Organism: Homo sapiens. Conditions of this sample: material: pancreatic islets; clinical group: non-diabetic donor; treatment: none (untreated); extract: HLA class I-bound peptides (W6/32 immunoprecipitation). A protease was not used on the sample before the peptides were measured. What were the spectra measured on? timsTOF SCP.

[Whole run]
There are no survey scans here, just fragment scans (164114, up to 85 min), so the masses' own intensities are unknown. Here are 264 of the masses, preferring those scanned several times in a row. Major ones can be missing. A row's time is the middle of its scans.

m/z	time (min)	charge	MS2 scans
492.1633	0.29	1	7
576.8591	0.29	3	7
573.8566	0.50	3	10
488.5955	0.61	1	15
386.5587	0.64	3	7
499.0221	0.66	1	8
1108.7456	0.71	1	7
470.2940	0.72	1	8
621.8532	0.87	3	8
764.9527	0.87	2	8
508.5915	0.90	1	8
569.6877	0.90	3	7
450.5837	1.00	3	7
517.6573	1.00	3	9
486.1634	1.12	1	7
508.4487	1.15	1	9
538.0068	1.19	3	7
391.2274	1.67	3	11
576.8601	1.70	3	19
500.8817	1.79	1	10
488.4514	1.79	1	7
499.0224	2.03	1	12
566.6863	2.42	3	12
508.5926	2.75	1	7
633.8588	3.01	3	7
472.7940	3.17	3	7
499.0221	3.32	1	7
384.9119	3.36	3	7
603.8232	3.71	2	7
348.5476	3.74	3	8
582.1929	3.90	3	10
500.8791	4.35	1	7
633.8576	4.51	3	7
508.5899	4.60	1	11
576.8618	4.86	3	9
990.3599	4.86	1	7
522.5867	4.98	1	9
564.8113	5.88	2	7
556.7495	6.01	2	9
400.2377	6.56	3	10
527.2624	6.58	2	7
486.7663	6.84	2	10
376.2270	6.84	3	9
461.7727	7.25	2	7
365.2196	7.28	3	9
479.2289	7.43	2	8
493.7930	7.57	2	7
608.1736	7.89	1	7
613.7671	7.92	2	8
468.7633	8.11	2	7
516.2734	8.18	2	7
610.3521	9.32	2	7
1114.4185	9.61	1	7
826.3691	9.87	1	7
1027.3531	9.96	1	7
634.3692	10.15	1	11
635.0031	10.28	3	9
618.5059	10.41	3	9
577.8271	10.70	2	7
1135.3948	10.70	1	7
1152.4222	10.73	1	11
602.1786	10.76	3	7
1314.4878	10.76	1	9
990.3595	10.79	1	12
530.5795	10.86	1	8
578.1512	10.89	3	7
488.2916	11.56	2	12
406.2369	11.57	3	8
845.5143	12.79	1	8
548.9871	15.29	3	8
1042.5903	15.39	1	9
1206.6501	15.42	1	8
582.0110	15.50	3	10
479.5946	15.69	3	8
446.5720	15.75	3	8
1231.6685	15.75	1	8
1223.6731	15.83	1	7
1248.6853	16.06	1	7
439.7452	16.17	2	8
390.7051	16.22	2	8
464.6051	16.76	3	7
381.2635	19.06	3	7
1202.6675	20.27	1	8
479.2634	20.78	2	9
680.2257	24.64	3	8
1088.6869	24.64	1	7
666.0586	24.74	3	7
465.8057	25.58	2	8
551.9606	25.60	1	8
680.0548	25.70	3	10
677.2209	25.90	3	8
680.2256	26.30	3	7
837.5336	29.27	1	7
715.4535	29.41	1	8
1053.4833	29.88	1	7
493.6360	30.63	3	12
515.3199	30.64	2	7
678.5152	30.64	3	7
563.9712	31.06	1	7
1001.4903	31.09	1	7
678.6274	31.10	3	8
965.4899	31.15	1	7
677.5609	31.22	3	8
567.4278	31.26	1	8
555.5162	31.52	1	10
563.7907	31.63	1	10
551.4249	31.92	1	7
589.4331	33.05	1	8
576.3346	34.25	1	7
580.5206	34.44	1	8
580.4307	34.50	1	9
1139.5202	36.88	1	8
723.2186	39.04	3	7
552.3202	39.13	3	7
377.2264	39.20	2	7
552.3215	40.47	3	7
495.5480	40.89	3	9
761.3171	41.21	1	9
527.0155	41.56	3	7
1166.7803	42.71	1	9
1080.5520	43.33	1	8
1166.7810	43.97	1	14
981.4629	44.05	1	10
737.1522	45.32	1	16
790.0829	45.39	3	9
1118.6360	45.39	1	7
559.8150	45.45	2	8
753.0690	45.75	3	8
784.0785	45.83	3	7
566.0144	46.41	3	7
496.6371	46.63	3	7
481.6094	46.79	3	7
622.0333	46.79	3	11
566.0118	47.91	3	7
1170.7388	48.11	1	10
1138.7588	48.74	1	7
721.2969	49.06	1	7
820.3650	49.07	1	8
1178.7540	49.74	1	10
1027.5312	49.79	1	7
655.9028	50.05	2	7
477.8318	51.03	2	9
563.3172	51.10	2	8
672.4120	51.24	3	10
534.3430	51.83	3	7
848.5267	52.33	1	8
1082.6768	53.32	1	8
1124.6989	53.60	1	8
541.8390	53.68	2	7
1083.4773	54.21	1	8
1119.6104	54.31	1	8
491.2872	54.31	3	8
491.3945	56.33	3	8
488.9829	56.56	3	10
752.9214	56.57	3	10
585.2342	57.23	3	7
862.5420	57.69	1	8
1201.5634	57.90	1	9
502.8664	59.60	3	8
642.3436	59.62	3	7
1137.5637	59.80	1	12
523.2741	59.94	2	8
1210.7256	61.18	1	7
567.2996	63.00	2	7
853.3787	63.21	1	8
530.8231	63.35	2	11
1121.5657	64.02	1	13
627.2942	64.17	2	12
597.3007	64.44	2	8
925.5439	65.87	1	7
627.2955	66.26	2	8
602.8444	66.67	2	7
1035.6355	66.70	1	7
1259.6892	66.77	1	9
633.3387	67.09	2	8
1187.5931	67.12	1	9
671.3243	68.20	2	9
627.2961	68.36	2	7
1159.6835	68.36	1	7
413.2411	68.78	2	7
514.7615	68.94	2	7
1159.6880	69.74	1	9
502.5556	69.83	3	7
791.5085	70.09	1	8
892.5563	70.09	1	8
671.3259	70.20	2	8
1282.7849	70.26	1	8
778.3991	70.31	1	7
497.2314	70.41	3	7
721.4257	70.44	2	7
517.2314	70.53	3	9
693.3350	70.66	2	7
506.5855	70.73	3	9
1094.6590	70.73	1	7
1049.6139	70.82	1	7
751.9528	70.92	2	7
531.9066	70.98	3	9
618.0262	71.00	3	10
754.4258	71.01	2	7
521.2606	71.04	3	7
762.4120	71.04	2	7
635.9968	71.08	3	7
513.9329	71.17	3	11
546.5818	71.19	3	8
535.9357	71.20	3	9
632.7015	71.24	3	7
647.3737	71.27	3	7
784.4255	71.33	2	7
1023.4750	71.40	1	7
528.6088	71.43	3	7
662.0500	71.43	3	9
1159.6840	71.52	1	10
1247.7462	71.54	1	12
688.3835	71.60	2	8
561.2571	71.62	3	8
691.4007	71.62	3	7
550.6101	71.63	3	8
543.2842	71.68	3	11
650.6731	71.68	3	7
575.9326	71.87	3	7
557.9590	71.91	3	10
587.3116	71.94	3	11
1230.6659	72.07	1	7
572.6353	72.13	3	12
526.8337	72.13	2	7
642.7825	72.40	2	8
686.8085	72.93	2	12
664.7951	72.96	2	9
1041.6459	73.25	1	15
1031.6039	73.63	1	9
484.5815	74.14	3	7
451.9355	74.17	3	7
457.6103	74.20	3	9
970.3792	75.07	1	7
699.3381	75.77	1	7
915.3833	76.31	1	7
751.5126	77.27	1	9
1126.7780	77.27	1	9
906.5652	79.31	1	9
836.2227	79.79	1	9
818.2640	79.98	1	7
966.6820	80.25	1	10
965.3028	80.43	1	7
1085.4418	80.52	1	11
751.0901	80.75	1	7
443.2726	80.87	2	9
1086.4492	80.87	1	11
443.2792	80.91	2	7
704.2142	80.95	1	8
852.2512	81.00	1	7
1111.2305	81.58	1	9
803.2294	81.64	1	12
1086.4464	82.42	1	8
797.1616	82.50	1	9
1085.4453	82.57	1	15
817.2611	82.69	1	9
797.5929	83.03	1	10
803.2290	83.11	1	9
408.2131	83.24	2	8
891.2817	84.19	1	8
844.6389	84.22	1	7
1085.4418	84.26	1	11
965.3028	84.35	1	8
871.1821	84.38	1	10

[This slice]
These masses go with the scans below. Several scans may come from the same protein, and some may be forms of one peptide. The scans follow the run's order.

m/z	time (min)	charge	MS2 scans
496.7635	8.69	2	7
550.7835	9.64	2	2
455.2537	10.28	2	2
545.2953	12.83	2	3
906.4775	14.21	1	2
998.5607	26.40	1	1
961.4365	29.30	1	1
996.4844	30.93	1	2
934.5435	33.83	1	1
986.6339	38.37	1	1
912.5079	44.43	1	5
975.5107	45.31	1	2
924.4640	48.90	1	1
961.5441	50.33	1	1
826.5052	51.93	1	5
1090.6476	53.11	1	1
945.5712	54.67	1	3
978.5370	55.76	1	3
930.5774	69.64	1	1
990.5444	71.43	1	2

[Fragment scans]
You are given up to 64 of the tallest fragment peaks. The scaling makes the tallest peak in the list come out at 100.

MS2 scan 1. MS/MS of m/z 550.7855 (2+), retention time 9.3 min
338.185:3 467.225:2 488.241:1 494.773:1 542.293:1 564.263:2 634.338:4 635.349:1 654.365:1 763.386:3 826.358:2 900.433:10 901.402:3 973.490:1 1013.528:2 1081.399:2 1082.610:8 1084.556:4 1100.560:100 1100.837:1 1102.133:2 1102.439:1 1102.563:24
Peaks accounted for: y5+ (634.34) | y6+ (763.39) | y7+ (900.43) | y8+ (1013.53) | b3+ (338.19) | b4+ (467.23) | b5+ (564.26) | b7+ (826.36) | parent+ (1100.56) | y5+ 13C (635.35)
Interpretation: SLHEPMMKK
ID confidence: 0.90

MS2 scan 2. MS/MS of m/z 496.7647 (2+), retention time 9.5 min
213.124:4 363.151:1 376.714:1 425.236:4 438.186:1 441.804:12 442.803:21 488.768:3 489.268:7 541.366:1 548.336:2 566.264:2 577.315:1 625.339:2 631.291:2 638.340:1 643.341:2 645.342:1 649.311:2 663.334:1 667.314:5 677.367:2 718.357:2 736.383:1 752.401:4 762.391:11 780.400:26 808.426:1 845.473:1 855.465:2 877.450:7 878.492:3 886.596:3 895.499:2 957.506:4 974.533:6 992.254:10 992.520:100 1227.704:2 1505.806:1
Peaks accounted for: y2+ (213.12) | y8+ (855.47) | b5+ (566.26) | b6+ (667.31) | b7+ (780.40) | b8+ (877.45) | b6-H2O+ (649.31) | b7-H2O+ (762.39) | a7+ (752.40) | parent+ (992.52)
Interpretation: HENGKTIPP
ID confidence: 0.99

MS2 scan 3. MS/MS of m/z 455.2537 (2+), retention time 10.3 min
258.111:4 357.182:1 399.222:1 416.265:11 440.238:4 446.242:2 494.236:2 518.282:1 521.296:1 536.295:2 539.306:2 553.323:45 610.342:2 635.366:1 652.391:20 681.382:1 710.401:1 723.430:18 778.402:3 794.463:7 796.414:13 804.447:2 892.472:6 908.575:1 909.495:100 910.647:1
Peaks accounted for: y3+ (416.27) | y4+ (553.32) | y5+ (652.39) | y6+ (723.43) | y7+ (794.46) | b3+ (258.11) | b4+ (357.18) | b5+ (494.24) | b7+ (778.40) | y4-NH3+ (536.30) | y5-NH3+ (635.37) | parent-H2O++ (446.24) | parent+ (909.50) | internal-VHQR (521.30)
Interpretation: DAAVHQRI
ID confidence: 0.99

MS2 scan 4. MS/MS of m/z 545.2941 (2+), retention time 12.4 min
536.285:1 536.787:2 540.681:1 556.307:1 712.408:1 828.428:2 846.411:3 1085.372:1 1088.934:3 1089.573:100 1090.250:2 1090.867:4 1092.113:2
Peaks accounted for: y6+ (556.31) | y7+ (712.41) | b8+ (846.41) | b8-H2O+ (828.43) | parent-H2O++ (536.29) | parent-NH3++ (536.79) | parent+ (1089.57)
Interpretation: VYDRPGASPK
ID confidence: 0.90

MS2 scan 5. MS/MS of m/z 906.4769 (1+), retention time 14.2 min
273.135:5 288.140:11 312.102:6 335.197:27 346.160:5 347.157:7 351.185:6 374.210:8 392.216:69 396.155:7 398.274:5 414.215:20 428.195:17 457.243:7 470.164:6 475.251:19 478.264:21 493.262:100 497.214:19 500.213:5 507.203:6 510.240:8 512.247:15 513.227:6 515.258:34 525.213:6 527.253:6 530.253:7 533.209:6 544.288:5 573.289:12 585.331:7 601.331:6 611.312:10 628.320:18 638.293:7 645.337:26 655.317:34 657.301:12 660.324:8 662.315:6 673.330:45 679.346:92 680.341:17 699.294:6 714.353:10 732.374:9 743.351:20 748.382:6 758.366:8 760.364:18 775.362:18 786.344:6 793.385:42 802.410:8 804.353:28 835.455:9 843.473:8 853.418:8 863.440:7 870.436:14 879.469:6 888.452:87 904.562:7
Peaks accounted for: y3+ (335.20) | y4+ (392.22) | y5+ (493.26) | y6+ (679.35) | y7+ (793.39) | b3+ (414.22) | b4+ (515.26) | b6+ (673.33) | b7+ (760.36) | y4-H2O+ (374.21) | y5-H2O+ (475.25) | y6-NH3+ (662.32) | y7-H2O+ (775.36) | b6-H2O+ (655.32) | a6+ (645.34) | a7+ (732.37) | parent-H2O+ (888.45) | internal-WT (288.14) | internal-TGTS (347.16) | y6+ 13C (680.34)
Interpretation: LNWTGTSK
ID confidence: 0.99

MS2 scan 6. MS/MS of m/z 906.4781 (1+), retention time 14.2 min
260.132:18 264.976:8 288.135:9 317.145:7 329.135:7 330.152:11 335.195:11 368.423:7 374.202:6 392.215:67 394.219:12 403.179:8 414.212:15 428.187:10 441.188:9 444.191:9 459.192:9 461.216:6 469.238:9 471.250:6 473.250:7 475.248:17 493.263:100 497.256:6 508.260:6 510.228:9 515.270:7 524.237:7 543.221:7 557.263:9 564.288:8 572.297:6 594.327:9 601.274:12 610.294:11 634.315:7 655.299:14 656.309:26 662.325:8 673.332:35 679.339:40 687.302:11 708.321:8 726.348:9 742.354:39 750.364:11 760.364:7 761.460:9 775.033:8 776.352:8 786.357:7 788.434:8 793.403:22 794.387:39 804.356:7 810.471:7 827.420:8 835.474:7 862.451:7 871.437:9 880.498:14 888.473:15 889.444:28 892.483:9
Same precursor as scan 5 and at about the same time. Recurring here: that scan's b4+, b6+, b7+, y3+, y4+, y5+, y6+ and y7+.
Peaks accounted for: y3+ (335.20) | y4+ (392.22) | y5+ (493.26) | y6+ (679.34) | y7+ (793.40) | b3+ (414.21) | b4+ (515.27) | b5+ (572.30) | b6+ (673.33) | b7+ (760.36) | y4-H2O+ (374.20) | y5-H2O+ (475.25) | y6-NH3+ (662.33) | y7-NH3+ (776.35) | b4-H2O+ (497.26) | b6-NH3+ (656.31) | b7-H2O+ (742.35) | parent-H2O+ (888.47) | parent-NH3+ (889.44) | internal-WT (288.14)
Interpretation: LNWTGTSK
ID confidence: 0.99

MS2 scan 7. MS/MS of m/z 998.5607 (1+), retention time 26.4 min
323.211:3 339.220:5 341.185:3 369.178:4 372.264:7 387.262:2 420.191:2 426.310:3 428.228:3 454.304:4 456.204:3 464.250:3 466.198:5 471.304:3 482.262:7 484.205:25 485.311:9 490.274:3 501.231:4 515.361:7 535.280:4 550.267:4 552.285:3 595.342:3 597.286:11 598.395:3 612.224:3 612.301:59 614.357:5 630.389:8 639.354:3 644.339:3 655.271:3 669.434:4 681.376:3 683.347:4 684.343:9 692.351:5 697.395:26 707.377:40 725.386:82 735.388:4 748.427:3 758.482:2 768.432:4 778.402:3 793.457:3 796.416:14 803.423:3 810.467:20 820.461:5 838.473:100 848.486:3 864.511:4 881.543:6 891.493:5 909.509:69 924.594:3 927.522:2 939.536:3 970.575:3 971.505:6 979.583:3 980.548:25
Peaks accounted for: y4+ (387.26) | y5+ (515.36) | y6+ (630.39) | y7+ (758.48) | b3+ (369.18) | b4+ (484.21) | b5+ (612.30) | b6+ (725.39) | b7+ (838.47) | b8+ (909.51) | b4-H2O+ (466.20) | b6-H2O+ (707.38) | b7-H2O+ (820.46) | b8-H2O+ (891.49) | a3+ (341.19) | a4+ (456.20) | a6+ (697.40) | a7+ (810.47) | parent-H2O+ (980.55) | internal-KLLA (426.31) | internal-KDKL (485.31)
Interpretation: [-17.0265]-QEKDKLLAA
ID confidence: 0.99

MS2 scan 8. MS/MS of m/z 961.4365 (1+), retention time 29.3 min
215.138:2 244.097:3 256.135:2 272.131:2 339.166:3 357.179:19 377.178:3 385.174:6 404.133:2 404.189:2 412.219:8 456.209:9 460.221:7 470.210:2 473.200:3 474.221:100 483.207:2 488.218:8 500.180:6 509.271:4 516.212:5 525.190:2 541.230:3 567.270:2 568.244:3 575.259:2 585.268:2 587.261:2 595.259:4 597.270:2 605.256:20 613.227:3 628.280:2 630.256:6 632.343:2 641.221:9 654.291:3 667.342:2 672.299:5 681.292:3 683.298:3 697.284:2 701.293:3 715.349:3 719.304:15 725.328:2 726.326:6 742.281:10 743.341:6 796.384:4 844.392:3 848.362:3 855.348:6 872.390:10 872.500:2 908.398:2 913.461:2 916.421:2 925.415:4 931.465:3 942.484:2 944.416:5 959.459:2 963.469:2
Peaks accounted for: y4+ (377.18) | y5+ (474.22) | y6+ (605.26) | y7+ (719.30) | y8+ (848.36) | b3+ (357.18) | b4+ (488.22) | b5+ (585.27) | b6+ (672.30) | b7+ (743.34) | b8+ (872.39) | y5-H2O+ (456.21) | y6-H2O+ (587.26) | y7-H2O+ (701.29) | b4-H2O+ (470.21) | b5-H2O+ (567.27) | b5-NH3+ (568.24) | b6-H2O+ (654.29) | b7-H2O+ (725.33) | b7-NH3+ (726.33) | b8-NH3+ (855.35) | a2+ (215.14) | a4+ (460.22) | a7+ (715.35) | a8+ (844.39) | parent-NH3+ (944.42) | internal-EN (244.10) | internal-PSAE (385.17)
Interpretation: LENMPSAEA
ID confidence: 0.99

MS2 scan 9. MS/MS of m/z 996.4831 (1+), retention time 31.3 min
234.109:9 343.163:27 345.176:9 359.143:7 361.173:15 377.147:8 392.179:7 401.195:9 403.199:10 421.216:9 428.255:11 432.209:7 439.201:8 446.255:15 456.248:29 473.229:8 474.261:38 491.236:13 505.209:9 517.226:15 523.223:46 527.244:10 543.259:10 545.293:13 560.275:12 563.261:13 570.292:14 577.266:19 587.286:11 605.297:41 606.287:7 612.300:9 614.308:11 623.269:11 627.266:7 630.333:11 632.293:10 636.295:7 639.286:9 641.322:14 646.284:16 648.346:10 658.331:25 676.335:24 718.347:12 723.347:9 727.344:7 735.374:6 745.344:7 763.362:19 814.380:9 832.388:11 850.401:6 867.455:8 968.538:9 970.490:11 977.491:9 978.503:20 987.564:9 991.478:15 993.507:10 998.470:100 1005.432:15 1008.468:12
Peaks accounted for: y2+ (234.11) | y4+ (392.18) | y5+ (523.22) | y6+ (636.30) | y7+ (723.35) | b4+ (361.17) | b5+ (474.26) | b6+ (605.30) | b7+ (676.34) | b8+ (763.36) | b9+ (850.40) | y5-H2O+ (505.21) | b5-H2O+ (456.25) | b6-H2O+ (587.29) | b7-H2O+ (658.33) | b9-H2O+ (832.39) | a7+ (648.35) | a8+ (735.37) | internal-MASS (377.15) | internal-SIMA (403.20)
Interpretation: SVSSIMASSQ
ID confidence: 0.98

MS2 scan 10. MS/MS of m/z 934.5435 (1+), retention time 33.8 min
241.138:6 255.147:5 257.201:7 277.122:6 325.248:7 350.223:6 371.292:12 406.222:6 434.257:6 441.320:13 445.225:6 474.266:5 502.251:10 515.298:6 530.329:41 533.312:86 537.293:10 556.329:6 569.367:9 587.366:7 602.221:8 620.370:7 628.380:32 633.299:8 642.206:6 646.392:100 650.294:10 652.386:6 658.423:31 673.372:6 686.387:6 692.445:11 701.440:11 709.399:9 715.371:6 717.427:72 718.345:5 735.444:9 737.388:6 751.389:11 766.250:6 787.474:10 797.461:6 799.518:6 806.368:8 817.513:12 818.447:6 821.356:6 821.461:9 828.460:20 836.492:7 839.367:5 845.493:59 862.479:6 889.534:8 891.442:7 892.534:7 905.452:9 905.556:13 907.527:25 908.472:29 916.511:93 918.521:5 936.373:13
Peaks accounted for: y5+ (530.33) | y6+ (658.42) | y7+ (787.47) | b2+ (277.12) | b4+ (533.31) | b5+ (646.39) | b6+ (717.43) | b7+ (845.49) | b4-H2O+ (515.30) | b5-H2O+ (628.38) | b7-NH3+ (828.46) | parent-H2O+ (916.51) | internal-KK (257.20) | internal-KKLA (441.32)
Interpretation: FEKKLAQA
ID confidence: 0.99

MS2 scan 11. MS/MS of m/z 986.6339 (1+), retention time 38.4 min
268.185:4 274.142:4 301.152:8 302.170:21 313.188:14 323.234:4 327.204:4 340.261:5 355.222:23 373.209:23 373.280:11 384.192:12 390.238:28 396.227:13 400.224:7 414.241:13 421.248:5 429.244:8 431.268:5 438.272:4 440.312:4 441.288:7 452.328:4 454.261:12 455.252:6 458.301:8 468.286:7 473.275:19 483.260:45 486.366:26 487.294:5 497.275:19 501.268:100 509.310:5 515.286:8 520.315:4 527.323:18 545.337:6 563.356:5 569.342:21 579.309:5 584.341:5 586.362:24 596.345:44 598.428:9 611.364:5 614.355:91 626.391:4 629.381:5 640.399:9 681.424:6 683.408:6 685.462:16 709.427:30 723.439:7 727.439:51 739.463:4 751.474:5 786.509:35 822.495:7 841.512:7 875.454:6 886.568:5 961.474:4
Peaks accounted for: y3+ (373.28) | y4+ (486.37) | y6+ (685.46) | y7+ (786.51) | b3+ (302.17) | b4+ (373.21) | b5+ (501.27) | b6+ (614.36) | b7+ (727.44) | b5-H2O+ (483.26) | b6-H2O+ (596.35) | b7-H2O+ (709.43) | a5+ (473.28) | a6+ (586.36) | internal-TAQ (301.15) | internal-AQI (313.19) | internal-ILL (340.26) | internal-VTAQ (400.22) | internal-TAQI (414.24)
Interpretation: TVTAQILLK
ID confidence: 0.99

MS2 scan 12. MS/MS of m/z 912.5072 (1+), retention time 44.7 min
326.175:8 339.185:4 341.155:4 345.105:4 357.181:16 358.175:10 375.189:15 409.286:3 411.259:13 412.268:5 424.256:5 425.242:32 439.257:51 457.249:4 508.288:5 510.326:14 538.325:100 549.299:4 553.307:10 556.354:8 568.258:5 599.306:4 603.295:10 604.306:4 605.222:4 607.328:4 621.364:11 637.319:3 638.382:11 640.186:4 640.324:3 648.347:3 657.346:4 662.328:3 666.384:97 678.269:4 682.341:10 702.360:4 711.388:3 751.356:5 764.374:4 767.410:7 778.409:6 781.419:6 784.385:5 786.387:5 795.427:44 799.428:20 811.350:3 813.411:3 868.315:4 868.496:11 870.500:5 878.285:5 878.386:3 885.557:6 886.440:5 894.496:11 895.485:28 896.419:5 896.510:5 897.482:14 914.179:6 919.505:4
Peaks accounted for: y3+ (375.19) | y5+ (603.30) | y7+ (799.43) | b4+ (439.26) | b5+ (538.33) | b6+ (666.38) | b7+ (795.43) | y3-H2O+ (357.18) | y7-H2O+ (781.42) | a4+ (411.26) | a5+ (510.33) | a6+ (638.38) | parent-H2O+ (894.50) | parent-NH3+ (895.49) | internal-PVE (326.18) | internal-PVEV (425.24) | internal-PVEVQ (553.31) | internal-PVEVQE (682.34) | a4+ 13C (412.27) | y5+ 13C (604.31)
Interpretation: LPVEVQEV
ID confidence: 0.99

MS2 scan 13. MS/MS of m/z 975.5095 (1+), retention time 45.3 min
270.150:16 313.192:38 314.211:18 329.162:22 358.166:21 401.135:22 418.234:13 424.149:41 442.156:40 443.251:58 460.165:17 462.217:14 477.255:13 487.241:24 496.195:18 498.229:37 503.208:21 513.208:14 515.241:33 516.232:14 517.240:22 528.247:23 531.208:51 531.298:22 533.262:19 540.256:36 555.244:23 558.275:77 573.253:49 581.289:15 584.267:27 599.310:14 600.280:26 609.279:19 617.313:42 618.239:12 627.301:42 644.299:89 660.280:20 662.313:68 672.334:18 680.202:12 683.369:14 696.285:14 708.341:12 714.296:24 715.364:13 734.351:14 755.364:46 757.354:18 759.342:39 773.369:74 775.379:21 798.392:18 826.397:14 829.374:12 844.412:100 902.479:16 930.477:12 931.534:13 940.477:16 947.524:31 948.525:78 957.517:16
Peaks accounted for: y4+ (418.23) | y5+ (533.26) | y6+ (662.31) | y7+ (775.38) | b3+ (314.21) | b4+ (443.25) | b5+ (558.28) | b7+ (773.37) | b8+ (844.41) | y3-H2O+ (313.19) | y5-H2O+ (515.24) | y5-NH3+ (516.23) | y6-H2O+ (644.30) | y7-H2O+ (757.35) | b5-H2O+ (540.26) | b6-H2O+ (627.30) | b7-H2O+ (755.36) | b8-H2O+ (826.40) | parent-H2O+ (957.52) | internal-IED (358.17) | internal-EDSQ (460.17)
Interpretation: SLIEDSQAL
ID confidence: 0.99

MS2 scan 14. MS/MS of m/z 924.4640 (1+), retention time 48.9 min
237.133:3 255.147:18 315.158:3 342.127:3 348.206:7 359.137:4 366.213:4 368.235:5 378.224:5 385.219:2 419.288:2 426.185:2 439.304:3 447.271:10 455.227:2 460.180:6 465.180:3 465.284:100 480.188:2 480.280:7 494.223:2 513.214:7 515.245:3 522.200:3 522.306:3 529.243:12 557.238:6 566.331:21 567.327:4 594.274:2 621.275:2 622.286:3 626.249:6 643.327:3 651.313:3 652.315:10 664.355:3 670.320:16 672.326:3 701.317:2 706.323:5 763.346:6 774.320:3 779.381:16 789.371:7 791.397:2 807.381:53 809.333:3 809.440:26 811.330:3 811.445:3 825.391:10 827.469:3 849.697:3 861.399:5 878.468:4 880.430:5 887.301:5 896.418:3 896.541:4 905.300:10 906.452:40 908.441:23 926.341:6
Peaks accounted for: y2+ (255.15) | y3+ (368.24) | y4+ (465.28) | y5+ (566.33) | y7+ (809.44) | b3+ (359.14) | b4+ (460.18) | b5+ (557.24) | b6+ (670.32) | b7+ (807.38) | y2-H2O+ (237.13) | y4-H2O+ (447.27) | b6-H2O+ (652.32) | b7-H2O+ (789.37) | a5+ (529.24) | a7+ (779.38) | parent-H2O+ (906.45) | internal-PLH (348.21) | y5+ 13C (567.33)
Interpretation: DGWTPLHV
ID confidence: 0.99

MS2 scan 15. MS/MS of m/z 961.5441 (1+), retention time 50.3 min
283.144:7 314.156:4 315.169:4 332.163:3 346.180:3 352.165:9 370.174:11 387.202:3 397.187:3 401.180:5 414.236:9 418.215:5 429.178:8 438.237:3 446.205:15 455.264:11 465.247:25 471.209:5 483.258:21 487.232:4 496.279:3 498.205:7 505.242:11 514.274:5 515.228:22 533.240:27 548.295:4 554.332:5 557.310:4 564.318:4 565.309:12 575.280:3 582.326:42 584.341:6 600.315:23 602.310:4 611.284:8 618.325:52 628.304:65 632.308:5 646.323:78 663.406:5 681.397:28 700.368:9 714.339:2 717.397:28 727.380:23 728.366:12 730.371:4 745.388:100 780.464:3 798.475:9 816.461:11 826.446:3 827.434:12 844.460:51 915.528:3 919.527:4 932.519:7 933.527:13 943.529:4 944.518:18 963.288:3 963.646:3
Peaks accounted for: y8+ (798.48) | b3+ (332.16) | b4+ (446.21) | b5+ (533.24) | b6+ (646.32) | b7+ (745.39) | b8+ (844.46) | y8-H2O+ (780.46) | b4-NH3+ (429.18) | b5-H2O+ (515.23) | b7-H2O+ (727.38) | b7-NH3+ (728.37) | b8-H2O+ (826.45) | b8-NH3+ (827.43) | a4+ (418.22) | a5+ (505.24) | a6+ (618.33) | a7+ (717.40) | a8+ (816.46) | parent-H2O+ (943.53) | parent-NH3+ (944.52) | internal-PAN (283.14) | internal-NSI (315.17) | internal-PANS (370.17) | internal-NSIV (414.24) | internal-PANSI (483.26) | internal-PANSIV (582.33)
Interpretation: YPANSIVVV
ID confidence: 0.99

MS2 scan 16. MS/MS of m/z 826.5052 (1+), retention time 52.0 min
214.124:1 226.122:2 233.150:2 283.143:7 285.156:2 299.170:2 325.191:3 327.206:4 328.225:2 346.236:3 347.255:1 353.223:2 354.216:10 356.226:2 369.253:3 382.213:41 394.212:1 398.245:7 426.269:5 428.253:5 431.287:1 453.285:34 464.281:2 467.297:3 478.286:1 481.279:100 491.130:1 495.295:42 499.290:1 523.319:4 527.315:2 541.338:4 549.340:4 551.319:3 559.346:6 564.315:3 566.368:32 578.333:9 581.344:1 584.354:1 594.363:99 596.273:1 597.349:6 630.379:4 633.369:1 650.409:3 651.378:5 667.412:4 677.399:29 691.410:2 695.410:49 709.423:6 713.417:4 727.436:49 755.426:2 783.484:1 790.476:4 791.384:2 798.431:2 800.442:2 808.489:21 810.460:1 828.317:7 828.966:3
Peaks accounted for: y2+ (233.15) | y3+ (346.24) | y6+ (559.35) | y7+ (630.38) | y8+ (727.44) | b4+ (325.19) | b5+ (382.21) | b6+ (481.28) | b7+ (594.36) | b8+ (695.41) | y3-H2O+ (328.23) | y6-H2O+ (541.34) | y8-H2O+ (709.42) | b8-H2O+ (677.40) | a5+ (354.22) | a6+ (453.29) | a7+ (566.37) | a8+ (667.41) | parent-H2O+ (808.49) | internal-PAG (226.12) | internal-PAGG (283.14) | internal-AGGV (285.16) | internal-GGVL (327.21) | internal-PAGGVL (495.30)
Interpretation: VPAGGVLTI
ID confidence: 0.99

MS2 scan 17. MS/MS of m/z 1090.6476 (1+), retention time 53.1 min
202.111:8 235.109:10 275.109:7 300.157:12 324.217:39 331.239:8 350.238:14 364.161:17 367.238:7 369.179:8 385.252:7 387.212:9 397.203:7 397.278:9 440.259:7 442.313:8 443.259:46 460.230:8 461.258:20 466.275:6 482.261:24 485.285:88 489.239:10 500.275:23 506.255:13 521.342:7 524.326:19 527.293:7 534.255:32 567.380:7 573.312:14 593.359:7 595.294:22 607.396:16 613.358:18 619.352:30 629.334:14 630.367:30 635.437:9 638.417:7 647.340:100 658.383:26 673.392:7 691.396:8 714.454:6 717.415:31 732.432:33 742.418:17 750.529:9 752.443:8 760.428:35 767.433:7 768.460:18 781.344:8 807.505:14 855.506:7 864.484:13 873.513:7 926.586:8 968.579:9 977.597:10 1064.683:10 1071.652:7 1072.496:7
Peaks accounted for: y3+ (331.24) | y6+ (630.37) | y7+ (717.42) | y8+ (864.48) | b6+ (647.34) | b7+ (760.43) | b8+ (873.51) | y6-NH3+ (613.36) | b6-H2O+ (629.33) | b7-H2O+ (742.42) | b8-H2O+ (855.51) | a6+ (619.35) | a7+ (732.43) | internal-EGL (300.16)
Interpretation: ILFSEGLIKA
ID confidence: 0.99

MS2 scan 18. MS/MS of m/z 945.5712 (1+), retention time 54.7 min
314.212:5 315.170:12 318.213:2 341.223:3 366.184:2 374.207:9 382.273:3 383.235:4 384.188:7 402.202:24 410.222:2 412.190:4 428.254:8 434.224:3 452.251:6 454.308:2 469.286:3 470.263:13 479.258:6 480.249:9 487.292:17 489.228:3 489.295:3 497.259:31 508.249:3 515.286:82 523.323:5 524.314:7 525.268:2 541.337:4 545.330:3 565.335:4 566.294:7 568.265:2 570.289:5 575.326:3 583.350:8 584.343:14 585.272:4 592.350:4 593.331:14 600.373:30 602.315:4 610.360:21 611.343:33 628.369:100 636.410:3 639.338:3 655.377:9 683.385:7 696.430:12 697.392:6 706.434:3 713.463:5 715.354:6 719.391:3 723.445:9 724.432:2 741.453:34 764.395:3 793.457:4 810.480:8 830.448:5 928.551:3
Peaks accounted for: y5+ (545.33) | y7+ (719.39) | b3+ (314.21) | b5+ (515.29) | b6+ (628.37) | b7+ (741.45) | b4-H2O+ (383.24) | b6-H2O+ (610.36) | b6-NH3+ (611.34) | b7-H2O+ (723.45) | b7-NH3+ (724.43) | b8-H2O+ (810.48) | a5+ (487.29) | a6+ (600.37) | a7+ (713.46) | parent-NH3+ (928.55) | internal-SNI (315.17) | internal-NII (341.22) | internal-LSSN (402.20) | internal-SNII (428.25)
Interpretation: ILSSNIISV
ID confidence: 0.99

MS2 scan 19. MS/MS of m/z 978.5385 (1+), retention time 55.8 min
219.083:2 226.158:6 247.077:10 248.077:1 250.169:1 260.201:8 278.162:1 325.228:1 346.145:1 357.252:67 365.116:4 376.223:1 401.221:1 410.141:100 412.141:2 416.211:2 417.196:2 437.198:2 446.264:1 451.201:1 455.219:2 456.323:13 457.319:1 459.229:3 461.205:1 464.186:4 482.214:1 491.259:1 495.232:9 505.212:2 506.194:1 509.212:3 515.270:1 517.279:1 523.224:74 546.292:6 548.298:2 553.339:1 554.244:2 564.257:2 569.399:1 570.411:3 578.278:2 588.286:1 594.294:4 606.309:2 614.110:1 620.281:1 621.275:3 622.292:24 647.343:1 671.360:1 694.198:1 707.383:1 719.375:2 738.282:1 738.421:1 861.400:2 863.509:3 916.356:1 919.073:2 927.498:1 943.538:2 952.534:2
Peaks accounted for: y2+ (260.20) | y3+ (357.25) | y4+ (456.32) | y5+ (569.40) | y7+ (863.51) | b2+ (247.08) | b3+ (410.14) | b4+ (523.22) | b5+ (622.29) | b4-H2O+ (505.21) | a2+ (219.08) | a4+ (495.23) | a5+ (594.29) | internal-PK (226.16) | internal-VPK (325.23) | internal-YLV (376.22) | b2+ 13C (248.08) | y4+ 13C (457.32)
Interpretation: DMYLVPKL
ID confidence: 0.99

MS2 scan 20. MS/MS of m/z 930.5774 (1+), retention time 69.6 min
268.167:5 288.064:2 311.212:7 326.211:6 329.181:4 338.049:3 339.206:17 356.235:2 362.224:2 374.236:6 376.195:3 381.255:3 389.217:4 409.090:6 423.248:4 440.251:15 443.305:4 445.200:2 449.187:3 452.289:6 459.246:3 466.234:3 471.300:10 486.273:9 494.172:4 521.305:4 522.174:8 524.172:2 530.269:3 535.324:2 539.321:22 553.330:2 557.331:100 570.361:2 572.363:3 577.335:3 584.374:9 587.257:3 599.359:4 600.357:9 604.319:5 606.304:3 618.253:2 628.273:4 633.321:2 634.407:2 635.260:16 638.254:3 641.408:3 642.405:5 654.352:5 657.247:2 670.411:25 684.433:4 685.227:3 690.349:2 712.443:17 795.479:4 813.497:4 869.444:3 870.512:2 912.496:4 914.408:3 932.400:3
Peaks accounted for: y6+ (557.33) | y7+ (670.41) | b3+ (374.24) | b4+ (471.30) | b5+ (584.37) | b6+ (641.41) | b7+ (712.44) | b8+ (813.50) | y4-H2O+ (329.18) | y6-H2O+ (539.32) | b8-H2O+ (795.48) | a4+ (443.31) | internal-PIG (268.17) | internal-PIGA (339.21) | internal-LPIG (381.26) | internal-PIGAT (440.25)
Interpretation: FILPIGATV
ID confidence: 0.99

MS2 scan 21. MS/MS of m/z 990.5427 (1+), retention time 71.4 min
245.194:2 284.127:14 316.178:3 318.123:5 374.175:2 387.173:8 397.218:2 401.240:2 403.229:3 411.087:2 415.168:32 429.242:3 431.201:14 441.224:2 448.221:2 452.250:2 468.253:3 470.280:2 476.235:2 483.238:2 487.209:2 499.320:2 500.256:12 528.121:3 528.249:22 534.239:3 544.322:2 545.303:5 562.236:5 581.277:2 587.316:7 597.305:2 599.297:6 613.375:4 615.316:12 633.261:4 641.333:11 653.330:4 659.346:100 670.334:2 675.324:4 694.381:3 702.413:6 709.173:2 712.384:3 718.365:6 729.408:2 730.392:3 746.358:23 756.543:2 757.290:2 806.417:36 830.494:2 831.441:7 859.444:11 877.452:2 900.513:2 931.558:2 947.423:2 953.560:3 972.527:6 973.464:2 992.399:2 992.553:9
Peaks accounted for: y6+ (659.35) | y7+ (806.42) | y8+ (877.45) | b6+ (615.32) | b7+ (746.36) | b8+ (859.44) | y6-H2O+ (641.33) | b6-H2O+ (597.31) | a6+ (587.32) | a7+ (718.37) | a8+ (831.44) | parent-H2O+ (972.53) | internal-PGE (284.13) | internal-EML (374.18) | internal-PGEM (415.17) | internal-FPGE (431.20) | internal-PGEML (528.25)
Interpretation: LAFPGEMLL
ID confidence: 0.99

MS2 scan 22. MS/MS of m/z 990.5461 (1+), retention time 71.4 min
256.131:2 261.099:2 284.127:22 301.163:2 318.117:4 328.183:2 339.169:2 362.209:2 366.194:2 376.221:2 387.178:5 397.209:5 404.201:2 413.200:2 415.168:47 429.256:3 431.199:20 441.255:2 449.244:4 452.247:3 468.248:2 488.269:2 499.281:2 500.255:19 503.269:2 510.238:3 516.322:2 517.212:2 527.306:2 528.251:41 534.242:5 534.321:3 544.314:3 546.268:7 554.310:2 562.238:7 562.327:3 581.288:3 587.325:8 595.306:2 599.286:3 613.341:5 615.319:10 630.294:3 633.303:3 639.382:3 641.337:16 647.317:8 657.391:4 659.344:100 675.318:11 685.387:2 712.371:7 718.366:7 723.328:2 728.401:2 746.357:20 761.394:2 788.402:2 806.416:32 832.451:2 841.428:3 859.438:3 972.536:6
The same precursor as scan 21 and at about the same time. Recurring here: that scan's b6+, b7+, b8+, y6+ and y7+.
Peaks accounted for: y3+ (376.22) | y6+ (659.34) | y7+ (806.42) | b4+ (429.26) | b6+ (615.32) | b7+ (746.36) | b8+ (859.44) | y6-H2O+ (641.34) | y7-H2O+ (788.40) | b8-H2O+ (841.43) | a6+ (587.33) | a7+ (718.37) | parent-H2O+ (972.54) | internal-PGE (284.13) | internal-GEM (318.12) | internal-PGEM (415.17) | internal-FPGE (431.20) | internal-PGEML (528.25)
Interpretation: LAFPGEMLL
ID confidence: 0.99

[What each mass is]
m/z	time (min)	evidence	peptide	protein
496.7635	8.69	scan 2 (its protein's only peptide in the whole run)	HENGKTIPP	SLC3A1 (rests on one peptide)
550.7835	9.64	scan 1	SLHEPMMKK	TIPARP
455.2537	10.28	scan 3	DAAVHQRI	RPRD1A
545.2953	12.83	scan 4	VYDRPGASPK	NUP160
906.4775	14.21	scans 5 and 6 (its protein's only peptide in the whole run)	LNWTGTSK	AHSA1 (rests on one peptide)
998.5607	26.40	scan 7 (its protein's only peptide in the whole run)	[-17.0265]-QEKDKLLAA	KTN1 (rests on one peptide)
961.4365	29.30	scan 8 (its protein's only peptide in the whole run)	LENMPSAEA	DCTN4 (rests on one peptide)
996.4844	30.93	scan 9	SVSSIMASSQ	EIF3K
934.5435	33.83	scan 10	FEKKLAQA	ANKLE2
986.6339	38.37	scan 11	TVTAQILLK	EIF3K
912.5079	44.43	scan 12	LPVEVQEV	RPRD1A
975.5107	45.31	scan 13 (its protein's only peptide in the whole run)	SLIEDSQAL	LURAP1L (rests on one peptide)
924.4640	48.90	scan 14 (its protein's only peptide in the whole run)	DGWTPLHV	ASB7 (rests on one peptide)
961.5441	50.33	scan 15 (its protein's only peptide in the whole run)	YPANSIVVV	BRI3 (rests on one peptide)
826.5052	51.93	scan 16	VPAGGVLTI	SLC1A4
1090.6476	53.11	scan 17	ILFSEGLIKA	MTREX
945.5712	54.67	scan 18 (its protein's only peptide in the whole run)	ILSSNIISV	SLC44A4 (rests on one peptide)
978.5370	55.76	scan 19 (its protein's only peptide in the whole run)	DMYLVPKL	POLR3C (rests on one peptide)
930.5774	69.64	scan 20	FILPIGATV	SLC1A4 (or a close relative)
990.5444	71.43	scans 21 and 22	LAFPGEMLL	SLC1A4

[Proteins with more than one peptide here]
- Scans 3 and 12: 2 peptides of Regulation of nuclear pre-mRNA domain-containing protein 1A (RPRD1A, Q96P16). These scans cover residues 180-187 and 190-197 of its 312 residues.
- Scans 9 and 11: 2 peptides of Eukaryotic translation initiation factor 3 subunit K (EIF3K, Q9UBQ5). These scans cover residues 64-72 and 209-218 of its 218 residues.
- Scans 16, 20, 21 and 22: 3 peptides of Neutral amino acid transporter A (SLC1A4, P43007). These scans cover residues 75-83, 369-377 and 423-431 of its 532 residues. 1 of the peptides could also come from a close relative.